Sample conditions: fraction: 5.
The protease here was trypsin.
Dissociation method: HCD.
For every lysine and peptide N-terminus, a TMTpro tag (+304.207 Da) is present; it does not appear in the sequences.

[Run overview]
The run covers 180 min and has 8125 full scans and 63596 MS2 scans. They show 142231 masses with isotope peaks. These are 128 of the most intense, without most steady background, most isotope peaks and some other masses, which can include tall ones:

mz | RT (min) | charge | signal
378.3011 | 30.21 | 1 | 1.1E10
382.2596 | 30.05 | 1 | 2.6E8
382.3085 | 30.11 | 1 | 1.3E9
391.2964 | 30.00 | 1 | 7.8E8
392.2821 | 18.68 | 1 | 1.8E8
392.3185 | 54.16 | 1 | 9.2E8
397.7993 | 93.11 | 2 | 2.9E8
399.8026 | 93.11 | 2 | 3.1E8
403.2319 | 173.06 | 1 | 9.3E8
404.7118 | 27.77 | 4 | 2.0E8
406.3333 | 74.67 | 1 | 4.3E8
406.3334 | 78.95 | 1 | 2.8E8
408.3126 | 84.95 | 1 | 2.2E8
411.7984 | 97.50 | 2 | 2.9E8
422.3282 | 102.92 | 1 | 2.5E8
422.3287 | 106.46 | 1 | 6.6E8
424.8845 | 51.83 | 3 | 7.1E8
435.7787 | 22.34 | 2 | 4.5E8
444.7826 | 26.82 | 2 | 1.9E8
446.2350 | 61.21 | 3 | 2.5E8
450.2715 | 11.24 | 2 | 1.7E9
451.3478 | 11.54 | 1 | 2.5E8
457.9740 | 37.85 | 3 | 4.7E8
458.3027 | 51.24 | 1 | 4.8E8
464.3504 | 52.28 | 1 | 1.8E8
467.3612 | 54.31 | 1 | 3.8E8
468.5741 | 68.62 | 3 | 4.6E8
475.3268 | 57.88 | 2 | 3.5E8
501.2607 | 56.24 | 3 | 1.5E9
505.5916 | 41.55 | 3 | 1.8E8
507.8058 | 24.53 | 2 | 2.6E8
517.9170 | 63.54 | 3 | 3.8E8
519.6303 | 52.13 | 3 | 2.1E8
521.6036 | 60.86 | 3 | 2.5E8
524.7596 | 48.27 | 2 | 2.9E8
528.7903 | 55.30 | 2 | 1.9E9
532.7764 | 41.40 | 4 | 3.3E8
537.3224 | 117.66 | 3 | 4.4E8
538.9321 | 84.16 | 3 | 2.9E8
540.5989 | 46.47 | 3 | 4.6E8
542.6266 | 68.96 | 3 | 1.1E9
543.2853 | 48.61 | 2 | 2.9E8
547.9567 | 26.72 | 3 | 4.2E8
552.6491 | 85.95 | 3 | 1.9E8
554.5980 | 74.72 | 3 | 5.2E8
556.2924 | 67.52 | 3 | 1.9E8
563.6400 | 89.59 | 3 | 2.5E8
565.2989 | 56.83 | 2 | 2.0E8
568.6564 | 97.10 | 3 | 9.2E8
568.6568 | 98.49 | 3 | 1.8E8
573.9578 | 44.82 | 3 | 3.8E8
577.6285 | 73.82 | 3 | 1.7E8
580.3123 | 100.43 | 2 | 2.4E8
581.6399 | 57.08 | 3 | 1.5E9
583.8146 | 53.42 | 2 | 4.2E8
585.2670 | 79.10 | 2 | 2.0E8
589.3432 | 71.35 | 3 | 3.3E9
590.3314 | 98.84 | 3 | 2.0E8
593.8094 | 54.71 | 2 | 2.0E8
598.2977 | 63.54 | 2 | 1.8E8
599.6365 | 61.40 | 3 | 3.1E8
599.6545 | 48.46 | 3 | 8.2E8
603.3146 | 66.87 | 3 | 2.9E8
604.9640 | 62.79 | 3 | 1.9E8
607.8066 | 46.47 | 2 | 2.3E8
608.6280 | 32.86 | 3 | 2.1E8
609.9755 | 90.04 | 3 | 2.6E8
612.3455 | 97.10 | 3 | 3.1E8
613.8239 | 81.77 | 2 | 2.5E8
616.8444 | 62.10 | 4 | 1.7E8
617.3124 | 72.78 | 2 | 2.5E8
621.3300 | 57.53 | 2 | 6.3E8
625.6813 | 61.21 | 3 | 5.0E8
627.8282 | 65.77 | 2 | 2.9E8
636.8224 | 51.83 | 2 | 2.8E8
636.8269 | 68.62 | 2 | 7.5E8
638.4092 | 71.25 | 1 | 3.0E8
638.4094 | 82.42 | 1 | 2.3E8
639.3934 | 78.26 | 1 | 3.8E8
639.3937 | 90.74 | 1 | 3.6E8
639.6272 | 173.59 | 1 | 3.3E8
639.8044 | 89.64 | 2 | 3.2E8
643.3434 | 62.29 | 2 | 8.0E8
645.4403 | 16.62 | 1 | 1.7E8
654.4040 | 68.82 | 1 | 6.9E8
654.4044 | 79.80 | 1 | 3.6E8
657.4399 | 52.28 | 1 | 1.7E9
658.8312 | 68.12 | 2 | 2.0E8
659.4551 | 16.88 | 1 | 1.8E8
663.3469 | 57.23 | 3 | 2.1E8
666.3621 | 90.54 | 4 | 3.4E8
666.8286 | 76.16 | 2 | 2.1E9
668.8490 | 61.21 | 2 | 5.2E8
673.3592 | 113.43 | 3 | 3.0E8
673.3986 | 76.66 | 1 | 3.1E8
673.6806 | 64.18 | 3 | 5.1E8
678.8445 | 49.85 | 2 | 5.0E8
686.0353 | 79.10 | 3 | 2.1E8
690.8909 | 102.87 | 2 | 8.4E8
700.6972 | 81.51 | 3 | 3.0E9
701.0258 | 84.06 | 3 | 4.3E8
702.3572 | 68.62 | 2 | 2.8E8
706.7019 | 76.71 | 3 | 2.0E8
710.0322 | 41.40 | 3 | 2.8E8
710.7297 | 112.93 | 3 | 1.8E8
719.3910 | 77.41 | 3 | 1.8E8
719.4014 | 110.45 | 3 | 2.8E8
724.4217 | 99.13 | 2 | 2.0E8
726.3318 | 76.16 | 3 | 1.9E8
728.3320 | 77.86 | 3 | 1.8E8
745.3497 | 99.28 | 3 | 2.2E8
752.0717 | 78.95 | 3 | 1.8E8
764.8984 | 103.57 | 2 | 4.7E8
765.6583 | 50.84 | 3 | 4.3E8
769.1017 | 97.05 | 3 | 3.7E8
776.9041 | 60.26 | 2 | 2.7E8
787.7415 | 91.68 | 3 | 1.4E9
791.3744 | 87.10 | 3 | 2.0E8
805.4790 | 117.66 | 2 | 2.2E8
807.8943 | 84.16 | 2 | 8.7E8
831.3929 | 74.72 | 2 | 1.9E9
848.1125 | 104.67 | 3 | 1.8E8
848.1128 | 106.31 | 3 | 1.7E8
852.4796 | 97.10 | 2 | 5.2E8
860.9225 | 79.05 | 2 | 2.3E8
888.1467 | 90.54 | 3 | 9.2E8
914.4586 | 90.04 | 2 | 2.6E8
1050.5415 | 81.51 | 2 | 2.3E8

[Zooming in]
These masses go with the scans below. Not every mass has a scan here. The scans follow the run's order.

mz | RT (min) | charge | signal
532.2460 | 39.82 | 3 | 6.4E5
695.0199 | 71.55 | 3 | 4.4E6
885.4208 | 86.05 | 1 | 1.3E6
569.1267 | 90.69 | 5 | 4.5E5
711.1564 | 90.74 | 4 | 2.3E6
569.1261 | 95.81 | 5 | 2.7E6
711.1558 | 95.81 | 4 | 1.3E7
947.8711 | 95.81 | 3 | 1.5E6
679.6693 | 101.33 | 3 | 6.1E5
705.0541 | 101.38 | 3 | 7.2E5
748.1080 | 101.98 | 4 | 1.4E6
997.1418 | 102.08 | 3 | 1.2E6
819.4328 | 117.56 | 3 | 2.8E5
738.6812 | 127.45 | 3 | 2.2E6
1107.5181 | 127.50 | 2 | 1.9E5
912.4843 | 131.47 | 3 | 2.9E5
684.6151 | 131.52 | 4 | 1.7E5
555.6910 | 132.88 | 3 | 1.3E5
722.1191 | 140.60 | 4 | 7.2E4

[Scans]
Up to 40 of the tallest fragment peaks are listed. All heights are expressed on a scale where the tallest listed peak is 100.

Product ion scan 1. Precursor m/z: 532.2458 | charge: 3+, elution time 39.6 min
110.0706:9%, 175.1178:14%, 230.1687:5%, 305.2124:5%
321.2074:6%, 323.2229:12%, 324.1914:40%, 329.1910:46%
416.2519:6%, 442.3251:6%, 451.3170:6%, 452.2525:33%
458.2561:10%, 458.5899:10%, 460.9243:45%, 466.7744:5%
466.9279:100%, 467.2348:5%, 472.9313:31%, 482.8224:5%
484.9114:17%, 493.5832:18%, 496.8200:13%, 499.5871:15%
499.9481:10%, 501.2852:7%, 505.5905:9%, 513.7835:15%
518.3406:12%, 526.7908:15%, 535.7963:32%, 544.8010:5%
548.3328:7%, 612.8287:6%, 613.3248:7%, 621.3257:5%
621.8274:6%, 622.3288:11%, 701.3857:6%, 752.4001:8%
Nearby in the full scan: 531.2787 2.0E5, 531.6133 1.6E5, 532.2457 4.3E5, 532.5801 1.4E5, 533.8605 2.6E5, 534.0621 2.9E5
Matched peaks: 175.1178 y1; 329.1910 y3; 324.1914 b3 2+; 416.2519 b5 2+; 466.7744 b6 2+; 701.3857 b4-NH3; 501.2852 b7-H3PO4 2+; 499.5871 p-H3PO4 3+; 305.2124 cleaved tag
Best candidate: RADALTS[Phospho]S[Phospho]PGR
Estimated probability: 0.95
Alternatives: RADALT[Phospho]SS[Phospho]PGR (0.05)
The peaks do not settle the modification site.

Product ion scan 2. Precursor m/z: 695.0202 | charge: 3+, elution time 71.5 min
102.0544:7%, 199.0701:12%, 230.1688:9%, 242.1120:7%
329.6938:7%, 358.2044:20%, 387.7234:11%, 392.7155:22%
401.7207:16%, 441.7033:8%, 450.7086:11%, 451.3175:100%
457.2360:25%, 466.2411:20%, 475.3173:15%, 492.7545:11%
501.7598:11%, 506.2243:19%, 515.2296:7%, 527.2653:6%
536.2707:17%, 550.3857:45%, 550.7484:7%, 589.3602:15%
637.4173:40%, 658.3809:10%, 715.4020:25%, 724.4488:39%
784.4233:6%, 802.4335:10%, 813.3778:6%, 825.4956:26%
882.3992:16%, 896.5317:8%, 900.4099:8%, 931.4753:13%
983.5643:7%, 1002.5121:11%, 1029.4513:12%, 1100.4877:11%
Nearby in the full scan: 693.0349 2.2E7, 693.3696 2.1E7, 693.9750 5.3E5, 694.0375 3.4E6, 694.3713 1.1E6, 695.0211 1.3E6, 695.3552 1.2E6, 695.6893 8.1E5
Matched peaks: 451.3175 y1; 550.3857 y2; 637.4173 y3; 724.4488 y4; 825.4956 y5; 896.5317 y6; 983.5643 y7; 475.3173 b2; 589.3602 b3; 813.3778 b5; 900.4099 b6; 1029.4513 b7; 1100.4877 b8; 658.3809 b4-H3PO4; 715.4020 b5-H3PO4; 802.4335 b6-H3PO4; 882.3992 b6-H2O; 931.4753 b7-H3PO4; 1002.5121 b8-H3PO4; 102.0544 imm E
Best candidate: GLNS[Phospho]GSEASATSSVK
Estimated probability: 0.99

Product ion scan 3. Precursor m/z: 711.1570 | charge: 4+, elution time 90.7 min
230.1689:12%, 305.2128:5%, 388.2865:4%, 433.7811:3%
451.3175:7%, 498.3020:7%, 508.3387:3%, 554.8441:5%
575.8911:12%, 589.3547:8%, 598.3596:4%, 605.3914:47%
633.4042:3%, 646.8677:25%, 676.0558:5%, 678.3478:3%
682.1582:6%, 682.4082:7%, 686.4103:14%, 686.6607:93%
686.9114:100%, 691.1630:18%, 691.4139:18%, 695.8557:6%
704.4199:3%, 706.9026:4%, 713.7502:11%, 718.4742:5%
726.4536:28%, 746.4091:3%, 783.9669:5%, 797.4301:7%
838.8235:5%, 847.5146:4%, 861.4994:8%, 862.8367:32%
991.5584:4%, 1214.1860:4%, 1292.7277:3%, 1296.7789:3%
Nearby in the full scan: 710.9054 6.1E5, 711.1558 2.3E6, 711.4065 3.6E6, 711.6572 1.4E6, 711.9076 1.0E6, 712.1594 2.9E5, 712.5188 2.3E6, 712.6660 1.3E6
Matched peaks: 451.3175 y1; 508.3387 y2; 605.3914 y3; 718.4742 y4; 575.8911 y5 2+; 633.4042 y6 2+; 726.4536 y8 2+; 783.9669 y9 2+; 433.7811 b2 2+; 498.3020 b3 2+; 554.8441 b4 2+; 695.8557 b6 2+; 746.4091 b11 3+; 589.3547 b5-H3PO4 2+; 1292.7277 b6-H3PO4; 646.8677 b6-H3PO4 2+; 797.4301 b9-H3PO4 2+; 686.6607 p-H3PO4 4+; 706.9026 p-NH3 4+; 305.2128 cleaved tag; 686.9114 p-H3PO4 4+ isotope
Best candidate: KEELS[Phospho]DSVDKLPGK
Estimated probability: 0.99

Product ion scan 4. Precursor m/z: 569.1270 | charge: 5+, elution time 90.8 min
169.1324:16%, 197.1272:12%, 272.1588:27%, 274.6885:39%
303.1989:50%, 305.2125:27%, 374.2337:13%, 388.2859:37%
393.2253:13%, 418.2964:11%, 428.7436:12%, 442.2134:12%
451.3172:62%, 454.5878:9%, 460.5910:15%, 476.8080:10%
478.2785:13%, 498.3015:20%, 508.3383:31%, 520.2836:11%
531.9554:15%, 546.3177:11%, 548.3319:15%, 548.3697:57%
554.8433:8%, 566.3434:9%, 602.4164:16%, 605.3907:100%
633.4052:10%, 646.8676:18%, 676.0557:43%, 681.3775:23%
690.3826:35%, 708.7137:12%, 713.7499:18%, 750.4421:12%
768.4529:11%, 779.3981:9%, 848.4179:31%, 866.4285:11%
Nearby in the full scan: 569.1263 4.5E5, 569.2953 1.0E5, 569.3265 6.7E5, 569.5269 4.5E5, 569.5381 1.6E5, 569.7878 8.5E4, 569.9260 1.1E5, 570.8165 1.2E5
The same neutral mass as scan 3, in a different charge state and at about the same time. Shared peaks include scan 3's b3 2+, b4 2+, y1, y2, y3 and y6 2+.
Matched peaks: 451.3172 y1; 508.3383 y2; 605.3907 y3; 303.1989 y3 2+; 633.4052 y6 2+; 498.3015 b3 2+; 554.8433 b4 2+; 708.7137 b10 3+; 646.8676 b6-H3PO4 2+; 690.3826 b7-H3PO4 2+; 305.2125 cleaved tag
Best candidate: KEELS[Phospho]DSVDKLPGK
Estimated probability: 0.85
Alternatives: KEELSDS[Phospho]VDKLPGK (0.10)
The peaks do not settle the modification site.

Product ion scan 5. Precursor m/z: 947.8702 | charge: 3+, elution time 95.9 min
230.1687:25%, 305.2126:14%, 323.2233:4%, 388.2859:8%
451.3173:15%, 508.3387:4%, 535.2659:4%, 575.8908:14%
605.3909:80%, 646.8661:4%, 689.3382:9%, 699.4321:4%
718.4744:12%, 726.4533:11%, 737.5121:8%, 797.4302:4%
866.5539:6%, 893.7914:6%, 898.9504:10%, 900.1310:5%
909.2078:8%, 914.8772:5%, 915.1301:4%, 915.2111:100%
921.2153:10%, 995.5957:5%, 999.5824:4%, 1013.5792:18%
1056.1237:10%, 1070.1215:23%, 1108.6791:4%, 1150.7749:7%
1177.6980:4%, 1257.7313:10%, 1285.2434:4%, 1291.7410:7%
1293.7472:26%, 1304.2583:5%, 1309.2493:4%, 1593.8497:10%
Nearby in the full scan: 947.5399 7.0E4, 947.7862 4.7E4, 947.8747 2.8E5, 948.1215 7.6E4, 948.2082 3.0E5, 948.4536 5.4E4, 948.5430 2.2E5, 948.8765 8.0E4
The same neutral mass as scan 4, in a different charge state, but 5 min later. Shared peaks include that scan's y1, y2 and y3.
Matched peaks: 451.3173 y1; 508.3387 y2; 605.3909 y3; 718.4744 y4; 1150.7749 y5; 575.8908 y5 2+; 726.4533 y8 2+; 737.5121 b1; 866.5539 b2; 995.5957 b3; 1108.6791 b4; 1177.6980 b5-H3PO4; 646.8661 b6-H3PO4 2+; 1593.8497 b9-H3PO4; 797.4302 b9-H3PO4 2+; 1013.5792 b10-H3PO4 2+; 1070.1215 b11-H3PO4 2+; 915.2111 p-H3PO4 3+; 305.2126 cleaved tag
Best candidate: KEELS[Phospho]DSVDKLPGK
Estimated probability: 0.98

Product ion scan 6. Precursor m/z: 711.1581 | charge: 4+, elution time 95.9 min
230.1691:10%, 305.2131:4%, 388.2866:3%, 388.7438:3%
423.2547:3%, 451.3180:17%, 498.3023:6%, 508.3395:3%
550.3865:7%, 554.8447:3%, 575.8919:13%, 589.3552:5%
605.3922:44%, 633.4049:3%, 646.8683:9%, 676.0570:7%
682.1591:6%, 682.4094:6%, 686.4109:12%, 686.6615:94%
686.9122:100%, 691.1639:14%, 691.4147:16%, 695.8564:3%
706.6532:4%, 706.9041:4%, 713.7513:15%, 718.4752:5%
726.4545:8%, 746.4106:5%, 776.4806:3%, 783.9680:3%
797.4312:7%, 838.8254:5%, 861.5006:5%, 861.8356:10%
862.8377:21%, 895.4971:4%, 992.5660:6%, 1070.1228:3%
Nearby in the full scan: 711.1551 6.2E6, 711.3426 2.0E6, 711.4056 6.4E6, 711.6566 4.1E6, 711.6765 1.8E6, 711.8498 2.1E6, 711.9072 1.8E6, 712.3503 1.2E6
The same precursor as scan 3, but 5 min later. Recurring here: scan 3's y1, y2, y3, y4, y5 2+, y6 2+, y8 2+ and y9 2+.
Matched peaks: 451.3180 y1; 508.3395 y2; 605.3922 y3; 718.4752 y4; 575.8919 y5 2+; 633.4049 y6 2+; 726.4545 y8 2+; 783.9680 y9 2+; 498.3023 b3 2+; 554.8447 b4 2+; 695.8564 b6 2+; 746.4106 b11 3+; 589.3552 b5-H3PO4 2+; 646.8683 b6-H3PO4 2+; 797.4312 b9-H3PO4 2+; 1070.1228 b11-H3PO4 2+; 686.6615 p-H3PO4 4+; 706.6532 p-H2O 4+; 706.9041 p-NH3 4+; 305.2131 cleaved tag; 686.9122 p-H3PO4 4+ isotope
Best candidate: KEELS[Phospho]DSVDKLPGK
Estimated probability: 0.99

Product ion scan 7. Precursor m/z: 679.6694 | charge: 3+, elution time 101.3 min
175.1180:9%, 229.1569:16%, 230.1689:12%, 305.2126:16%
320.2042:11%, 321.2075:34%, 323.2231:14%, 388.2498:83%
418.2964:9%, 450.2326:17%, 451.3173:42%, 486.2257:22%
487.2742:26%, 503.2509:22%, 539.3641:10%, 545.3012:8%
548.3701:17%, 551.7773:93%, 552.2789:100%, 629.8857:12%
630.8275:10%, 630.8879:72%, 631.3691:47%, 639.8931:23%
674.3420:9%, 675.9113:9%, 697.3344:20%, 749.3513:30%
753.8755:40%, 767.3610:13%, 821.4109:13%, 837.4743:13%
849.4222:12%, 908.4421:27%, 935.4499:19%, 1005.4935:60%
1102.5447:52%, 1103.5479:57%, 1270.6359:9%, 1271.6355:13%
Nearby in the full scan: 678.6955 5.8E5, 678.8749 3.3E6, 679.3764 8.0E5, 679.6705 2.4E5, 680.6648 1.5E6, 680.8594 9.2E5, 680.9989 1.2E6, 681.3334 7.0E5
Matched peaks: 175.1180 y1; 545.3012 y4; 674.3420 y5; 821.4109 y6; 908.4421 y7; 1005.4935 y8; 503.2509 y8 2+; 1102.5447 y9; 551.7773 y9 2+; 1270.6359 y11; 486.2257 b1; 767.3610 b4; 935.4499 b6; 749.3513 b4-H2O; 837.4743 b6-H3PO4; 450.2326 internal-PPSPA; 305.2126 cleaved tag; 552.2789 y9 2+ isotope; 1103.5479 y9 isotope; 1271.6355 y11 isotope
Best candidate: T[Phospho]PPSPAPPSFEEQLR
Estimated probability: 0.99

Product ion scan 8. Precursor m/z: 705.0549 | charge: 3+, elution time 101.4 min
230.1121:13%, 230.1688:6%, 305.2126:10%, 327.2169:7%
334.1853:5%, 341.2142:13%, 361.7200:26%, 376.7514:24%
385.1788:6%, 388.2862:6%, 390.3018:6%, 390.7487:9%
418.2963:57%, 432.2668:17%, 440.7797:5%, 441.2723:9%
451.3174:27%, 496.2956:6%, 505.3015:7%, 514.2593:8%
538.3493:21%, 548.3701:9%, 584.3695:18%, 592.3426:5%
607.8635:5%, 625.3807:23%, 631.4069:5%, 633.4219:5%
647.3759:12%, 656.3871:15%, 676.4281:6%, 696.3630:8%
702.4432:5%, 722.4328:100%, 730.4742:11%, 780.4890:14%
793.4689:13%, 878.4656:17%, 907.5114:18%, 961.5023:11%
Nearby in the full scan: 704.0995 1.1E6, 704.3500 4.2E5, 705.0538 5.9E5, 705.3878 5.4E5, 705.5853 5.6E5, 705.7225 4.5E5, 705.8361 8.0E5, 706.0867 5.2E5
Matched peaks: 451.3174 y1; 538.3493 y2; 625.3807 y3; 722.4328 y4; 361.7200 y4 2+; 793.4689 y5; 907.5114 y6; 418.2963 b1; 878.4656 b5; 584.3695 b3-H3PO4; 780.4890 b5-H3PO4; 961.5023 b6-H2O; 390.3018 a1; 230.1121 internal-TQ; 305.2126 cleaved tag
Best candidate: LPS[Phospho]PVTQVNAPSSK
Estimated probability: 0.98

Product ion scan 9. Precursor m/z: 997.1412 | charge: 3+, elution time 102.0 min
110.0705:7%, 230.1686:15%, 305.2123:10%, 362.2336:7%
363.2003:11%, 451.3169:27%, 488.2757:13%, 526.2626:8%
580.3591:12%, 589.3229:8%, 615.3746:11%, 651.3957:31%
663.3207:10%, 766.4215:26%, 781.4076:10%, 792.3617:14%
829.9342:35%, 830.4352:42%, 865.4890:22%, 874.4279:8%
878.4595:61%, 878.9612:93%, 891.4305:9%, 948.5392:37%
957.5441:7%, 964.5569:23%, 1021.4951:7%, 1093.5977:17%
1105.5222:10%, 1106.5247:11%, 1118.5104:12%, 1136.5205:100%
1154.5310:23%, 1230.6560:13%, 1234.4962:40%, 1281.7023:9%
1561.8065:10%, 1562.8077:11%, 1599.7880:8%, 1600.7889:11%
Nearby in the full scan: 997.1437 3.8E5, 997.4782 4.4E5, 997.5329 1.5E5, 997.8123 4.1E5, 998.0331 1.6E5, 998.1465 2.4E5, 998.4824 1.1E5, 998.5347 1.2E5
Matched peaks: 451.3169 y1; 580.3591 y2; 651.3957 y3; 766.4215 y4; 865.4890 y5; 964.5569 y6; 1093.5977 y7; 1230.6560 y8; 1561.8065 y11; 781.4076 y11 2+; 829.9342 y12 2+; 878.4595 y13 2+; 362.2336 b1; 1234.4962 b11; 488.2757 b3-H3PO4; 589.3229 b4-H3PO4; 874.4279 b9-H3PO4; 1021.4951 b10-H3PO4; 1136.5205 b11-H3PO4; 363.2003 internal-PPPA; 526.2626 internal-PPPAY; 663.3207 internal-PPPAYH; 110.0705 imm H; 305.2123 cleaved tag; 830.4352 y12 2+ isotope; 878.9612 y13 2+ isotope; 1562.8077 y11 isotope
Best candidate: GGS[Phospho]TGGGGGFDPPPAYHEVVDAEK
Estimated probability: 0.90
Alternatives: GGST[Phospho]GGGGGFDPPPAYHEVVDAEK (0.05)
The peaks do not settle the modification site.

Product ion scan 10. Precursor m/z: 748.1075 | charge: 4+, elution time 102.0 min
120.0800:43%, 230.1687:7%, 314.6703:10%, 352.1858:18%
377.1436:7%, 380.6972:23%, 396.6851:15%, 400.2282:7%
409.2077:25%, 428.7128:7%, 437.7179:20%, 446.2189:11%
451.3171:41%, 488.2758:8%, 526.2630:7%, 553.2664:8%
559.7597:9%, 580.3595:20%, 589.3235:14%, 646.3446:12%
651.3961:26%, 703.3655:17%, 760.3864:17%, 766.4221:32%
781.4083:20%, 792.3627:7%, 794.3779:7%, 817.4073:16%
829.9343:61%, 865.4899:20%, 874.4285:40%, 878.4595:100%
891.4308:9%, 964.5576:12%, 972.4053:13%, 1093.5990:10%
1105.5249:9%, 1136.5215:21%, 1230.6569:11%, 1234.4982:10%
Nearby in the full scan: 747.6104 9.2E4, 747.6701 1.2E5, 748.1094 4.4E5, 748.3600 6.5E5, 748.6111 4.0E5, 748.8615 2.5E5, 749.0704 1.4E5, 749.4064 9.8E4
Same neutral mass as scan 9, at another charge and at about the same time. The peaks in common include that scan's y4, y5, y6, y7, y8, y11 2+, y12 2+ and y13 2+.
Matched peaks: 451.3171 y1; 580.3595 y2; 651.3961 y3; 766.4221 y4; 865.4899 y5; 964.5576 y6; 1093.5990 y7; 1230.6569 y8; 781.4083 y11 2+; 829.9343 y12 2+; 878.4595 y13 2+; 972.4053 b9; 1234.4982 b11; 488.2758 b3-H3PO4; 589.3235 b4-H3PO4; 646.3446 b5-H3PO4; 703.3655 b6-H3PO4; 760.3864 b7-H3PO4; 817.4073 b8-H3PO4; 874.4285 b9-H3PO4; 1136.5215 b11-H3PO4; 377.1436 internal-GGFD; 526.2630 internal-PPPAY; 120.0800 imm F
Best candidate: GGS[Phospho]TGGGGGFDPPPAYHEVVDAEK
Estimated probability: 0.80
Alternatives: GGST[Phospho]GGGGGFDPPPAYHEVVDAEK (0.10)
The peaks do not settle the modification site.

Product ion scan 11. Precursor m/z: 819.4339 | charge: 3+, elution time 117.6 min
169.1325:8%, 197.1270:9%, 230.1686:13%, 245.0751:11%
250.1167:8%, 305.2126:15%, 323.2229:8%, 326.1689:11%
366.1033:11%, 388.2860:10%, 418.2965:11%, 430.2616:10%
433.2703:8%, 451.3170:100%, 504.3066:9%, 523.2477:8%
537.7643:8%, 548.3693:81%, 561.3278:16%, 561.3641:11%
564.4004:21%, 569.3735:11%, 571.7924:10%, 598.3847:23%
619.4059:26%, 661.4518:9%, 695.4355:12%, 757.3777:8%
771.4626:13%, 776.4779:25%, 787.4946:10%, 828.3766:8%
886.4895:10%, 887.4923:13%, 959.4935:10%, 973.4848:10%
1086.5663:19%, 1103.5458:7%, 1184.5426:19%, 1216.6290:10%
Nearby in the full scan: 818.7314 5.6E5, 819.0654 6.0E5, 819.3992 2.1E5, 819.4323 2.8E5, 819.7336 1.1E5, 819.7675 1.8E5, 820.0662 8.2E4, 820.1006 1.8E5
Matched peaks: 451.3170 y1; 548.3693 y2; 619.4059 y3; 433.2703 b2; 828.3766 b5; 1184.5426 b8; 973.4848 b7-H3PO4; 1086.5663 b8-H3PO4; 169.1325 internal-PV-CO; 197.1270 internal-PV; 326.1689 internal-PVE; 305.2126 cleaved tag
Best candidate: AGS[Phospho]EVENLPVENTLAPK
Estimated probability: 0.80
Alternatives: something unlisted (0.20)

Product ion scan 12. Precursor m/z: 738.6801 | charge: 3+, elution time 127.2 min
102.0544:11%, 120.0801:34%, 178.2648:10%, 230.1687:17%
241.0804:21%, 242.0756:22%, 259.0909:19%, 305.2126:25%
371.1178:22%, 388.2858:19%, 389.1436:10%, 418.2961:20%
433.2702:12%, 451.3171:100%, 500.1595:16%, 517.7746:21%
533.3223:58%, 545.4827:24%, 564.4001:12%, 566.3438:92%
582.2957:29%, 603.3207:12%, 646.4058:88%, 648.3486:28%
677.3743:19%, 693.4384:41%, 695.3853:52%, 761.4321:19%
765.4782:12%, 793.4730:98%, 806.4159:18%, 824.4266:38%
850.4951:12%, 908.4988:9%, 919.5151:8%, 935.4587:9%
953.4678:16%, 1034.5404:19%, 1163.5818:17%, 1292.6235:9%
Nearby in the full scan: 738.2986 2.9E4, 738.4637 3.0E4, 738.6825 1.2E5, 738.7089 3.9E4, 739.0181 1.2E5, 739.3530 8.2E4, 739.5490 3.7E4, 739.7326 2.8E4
Matched peaks: 451.3171 y1; 566.3438 y2; 695.3853 y3; 824.4266 y4; 953.4678 y5; 418.2961 b1; 533.3223 b2; 646.4058 b3; 793.4730 b4; 850.4951 b5; 677.3743 y3-H2O; 806.4159 y4-H2O; 935.4587 y5-H2O; 919.5151 b6-H3PO4; 1034.5404 b7-H3PO4; 1163.5818 b8-H3PO4; 1292.6235 b9-H3PO4; 765.4782 a4; 241.0804 internal-EE-H2O; 259.0909 internal-EE; 102.0544 imm E; 120.0801 imm F; 305.2126 cleaved tag
Best candidate: IDLFGS[Phospho]DEEEEDK
Estimated probability: 0.99

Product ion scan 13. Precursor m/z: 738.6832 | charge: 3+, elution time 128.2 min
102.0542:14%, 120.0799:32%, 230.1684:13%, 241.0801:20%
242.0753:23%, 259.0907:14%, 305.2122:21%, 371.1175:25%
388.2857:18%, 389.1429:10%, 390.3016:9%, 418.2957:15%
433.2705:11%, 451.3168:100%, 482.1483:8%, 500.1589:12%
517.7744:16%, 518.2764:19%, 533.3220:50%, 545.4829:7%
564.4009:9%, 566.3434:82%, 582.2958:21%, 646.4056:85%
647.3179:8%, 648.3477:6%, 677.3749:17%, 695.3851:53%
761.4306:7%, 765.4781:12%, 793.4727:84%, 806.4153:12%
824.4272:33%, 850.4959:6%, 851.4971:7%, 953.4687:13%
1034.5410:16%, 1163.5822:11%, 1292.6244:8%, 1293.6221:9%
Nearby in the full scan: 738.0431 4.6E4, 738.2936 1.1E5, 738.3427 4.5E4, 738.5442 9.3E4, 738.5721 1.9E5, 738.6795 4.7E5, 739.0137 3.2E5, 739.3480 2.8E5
Same precursor as scan 12. Shared peaks include scan 12's b3, b4, b5, y1, y2, y3, y4 and y5.
Matched peaks: 451.3168 y1; 566.3434 y2; 695.3851 y3; 824.4272 y4; 953.4687 y5; 418.2957 b1; 533.3220 b2; 646.4056 b3; 793.4727 b4; 850.4959 b5; 677.3749 y3-H2O; 806.4153 y4-H2O; 1034.5410 b7-H3PO4; 1163.5822 b8-H3PO4; 1292.6244 b9-H3PO4; 390.3016 a1; 765.4781 a4; 241.0801 internal-EE-H2O; 259.0907 internal-EE; 102.0542 imm E; 120.0799 imm F; 305.2122 cleaved tag; 1293.6221 b9-H3PO4 isotope
Best candidate: IDLFGS[Phospho]DEEEEDK
Estimated probability: 0.99

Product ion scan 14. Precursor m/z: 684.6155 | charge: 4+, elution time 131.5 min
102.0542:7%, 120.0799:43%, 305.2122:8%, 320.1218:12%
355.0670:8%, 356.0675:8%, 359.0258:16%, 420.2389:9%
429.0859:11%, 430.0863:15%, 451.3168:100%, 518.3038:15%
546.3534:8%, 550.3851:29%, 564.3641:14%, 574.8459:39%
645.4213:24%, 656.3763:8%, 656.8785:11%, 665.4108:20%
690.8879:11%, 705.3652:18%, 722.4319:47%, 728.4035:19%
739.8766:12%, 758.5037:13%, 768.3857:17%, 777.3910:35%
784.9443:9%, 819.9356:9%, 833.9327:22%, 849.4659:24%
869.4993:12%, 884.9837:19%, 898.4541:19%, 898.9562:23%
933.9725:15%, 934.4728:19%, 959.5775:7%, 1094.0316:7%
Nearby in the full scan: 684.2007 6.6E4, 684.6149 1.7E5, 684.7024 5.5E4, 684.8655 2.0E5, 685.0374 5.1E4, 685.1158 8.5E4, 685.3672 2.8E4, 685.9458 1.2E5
Matched peaks: 451.3168 y1; 550.3851 y2; 665.4108 y3; 722.4319 y4; 869.4993 y5; 420.2389 b1; 705.3652 b6 2+; 777.3910 b8 2+; 833.9327 b9 2+; 898.4541 b10 2+; 933.9725 b11 2+; 518.3038 b4-H3PO4 2+; 574.8459 b5-H3PO4 2+; 656.3763 b6-H3PO4 2+; 739.8766 b7-H2O 2+; 728.4035 b8-H3PO4 2+; 768.3857 b8-H2O 2+; 784.9443 b9-H3PO4 2+; 849.4659 b10-H3PO4 2+; 884.9837 b11-H3PO4 2+; 320.1218 internal-FGD; 102.0542 imm E; 120.0799 imm F; 305.2122 cleaved tag; 656.8785 b6-H3PO4 2+ isotope; 898.9562 b10 2+ isotope; 934.4728 b11 2+ isotope
Best candidate: DKNS[Phospho]IYSGLEAFGDVK
Estimated probability: 0.98

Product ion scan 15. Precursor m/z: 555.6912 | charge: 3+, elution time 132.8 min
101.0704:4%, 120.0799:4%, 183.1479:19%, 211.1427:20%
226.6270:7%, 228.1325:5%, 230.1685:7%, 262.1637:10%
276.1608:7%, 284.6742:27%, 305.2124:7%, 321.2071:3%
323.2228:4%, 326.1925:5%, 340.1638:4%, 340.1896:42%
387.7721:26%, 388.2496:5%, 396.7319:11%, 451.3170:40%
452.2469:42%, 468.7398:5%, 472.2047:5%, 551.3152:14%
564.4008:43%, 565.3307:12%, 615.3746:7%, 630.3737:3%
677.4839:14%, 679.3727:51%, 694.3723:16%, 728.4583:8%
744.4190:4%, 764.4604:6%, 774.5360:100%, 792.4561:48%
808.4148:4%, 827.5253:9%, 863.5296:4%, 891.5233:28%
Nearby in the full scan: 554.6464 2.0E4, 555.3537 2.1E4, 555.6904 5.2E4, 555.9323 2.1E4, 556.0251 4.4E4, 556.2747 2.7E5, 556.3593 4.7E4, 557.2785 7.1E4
Matched peaks: 451.3170 y1; 564.4008 y2; 677.4839 y3; 774.5360 y4; 387.7721 y4 2+; 452.2469 b1; 551.3152 b2; 679.3727 b3; 792.4561 b4; 891.5233 b5; 615.3746 b3-CH4SO; 728.4583 b4-CH4SO; 827.5253 b5-CH4SO; 764.4604 a4; 863.5296 a5; 183.1479 internal-PL-CO; 211.1427 internal-PL; 228.1325 internal-VQ; 101.0704 imm Q; 305.2124 cleaved tag
Best candidate: M[Oxidation]VQLVPLLK
Estimated probability: 0.99

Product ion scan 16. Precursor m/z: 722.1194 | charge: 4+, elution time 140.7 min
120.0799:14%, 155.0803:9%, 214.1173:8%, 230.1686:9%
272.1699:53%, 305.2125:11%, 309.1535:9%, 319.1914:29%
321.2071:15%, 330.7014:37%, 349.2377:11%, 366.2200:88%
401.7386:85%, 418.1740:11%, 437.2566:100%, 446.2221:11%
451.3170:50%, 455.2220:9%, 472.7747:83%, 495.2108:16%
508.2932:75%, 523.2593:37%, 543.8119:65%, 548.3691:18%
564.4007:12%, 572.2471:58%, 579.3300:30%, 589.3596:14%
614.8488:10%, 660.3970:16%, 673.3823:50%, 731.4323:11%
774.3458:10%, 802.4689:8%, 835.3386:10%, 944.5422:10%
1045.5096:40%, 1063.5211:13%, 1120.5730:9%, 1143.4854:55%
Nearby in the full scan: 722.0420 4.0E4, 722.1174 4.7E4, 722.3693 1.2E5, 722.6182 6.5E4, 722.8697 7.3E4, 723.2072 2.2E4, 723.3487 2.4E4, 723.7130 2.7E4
Matched peaks: 272.1699 y2; 835.3386 y8; 418.1740 y8 2+; 495.2108 y10 2+; 1143.4854 y12; 572.2471 y12 2+; 589.3596 b4; 660.3970 b5; 731.4323 b6; 802.4689 b7; 944.5422 b9; 446.2221 y10-H3PO4 2+; 1045.5096 y12-H3PO4; 523.2593 y12-H3PO4 2+; 214.1173 internal-AAA; 309.1535 internal-PGPG; 305.2125 cleaved tag
Best candidate: AAAAAAAAAAAAASVGGTIPGPGPGGGQS[Phospho]PR
Estimated probability: 0.85
Alternatives: something unlisted (0.15)

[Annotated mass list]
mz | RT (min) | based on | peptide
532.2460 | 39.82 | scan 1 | RADALTS[Phospho]S[Phospho]PGR (site uncertain)
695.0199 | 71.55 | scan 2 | GLNS[Phospho]GSEASATSSVK
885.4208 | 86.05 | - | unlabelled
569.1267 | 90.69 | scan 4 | KEELS[Phospho]DSVDKLPGK (site uncertain)
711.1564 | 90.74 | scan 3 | KEELS[Phospho]DSVDKLPGK
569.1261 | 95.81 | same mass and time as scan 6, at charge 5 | KEELS[Phospho]DSVDKLPGK
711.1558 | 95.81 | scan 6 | KEELS[Phospho]DSVDKLPGK
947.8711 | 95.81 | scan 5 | KEELS[Phospho]DSVDKLPGK
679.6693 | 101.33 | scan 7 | T[Phospho]PPSPAPPSFEEQLR
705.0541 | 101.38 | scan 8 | LPS[Phospho]PVTQVNAPSSK
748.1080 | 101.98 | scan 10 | GGS[Phospho]TGGGGGFDPPPAYHEVVDAEK (site uncertain)
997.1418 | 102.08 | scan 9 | GGS[Phospho]TGGGGGFDPPPAYHEVVDAEK (site uncertain)
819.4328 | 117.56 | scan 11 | AGS[Phospho]EVENLPVENTLAPK (uncertain)
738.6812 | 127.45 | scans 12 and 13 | IDLFGS[Phospho]DEEEEDK
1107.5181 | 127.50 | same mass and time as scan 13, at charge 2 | IDLFGS[Phospho]DEEEEDK
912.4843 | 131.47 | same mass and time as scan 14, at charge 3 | DKNS[Phospho]IYSGLEAFGDVK
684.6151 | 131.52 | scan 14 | DKNS[Phospho]IYSGLEAFGDVK
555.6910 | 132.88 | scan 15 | M[Oxidation]VQLVPLLK
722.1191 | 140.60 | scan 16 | AAAAAAAAAAAAASVGGTIPGPGPGGGQS[Phospho]PR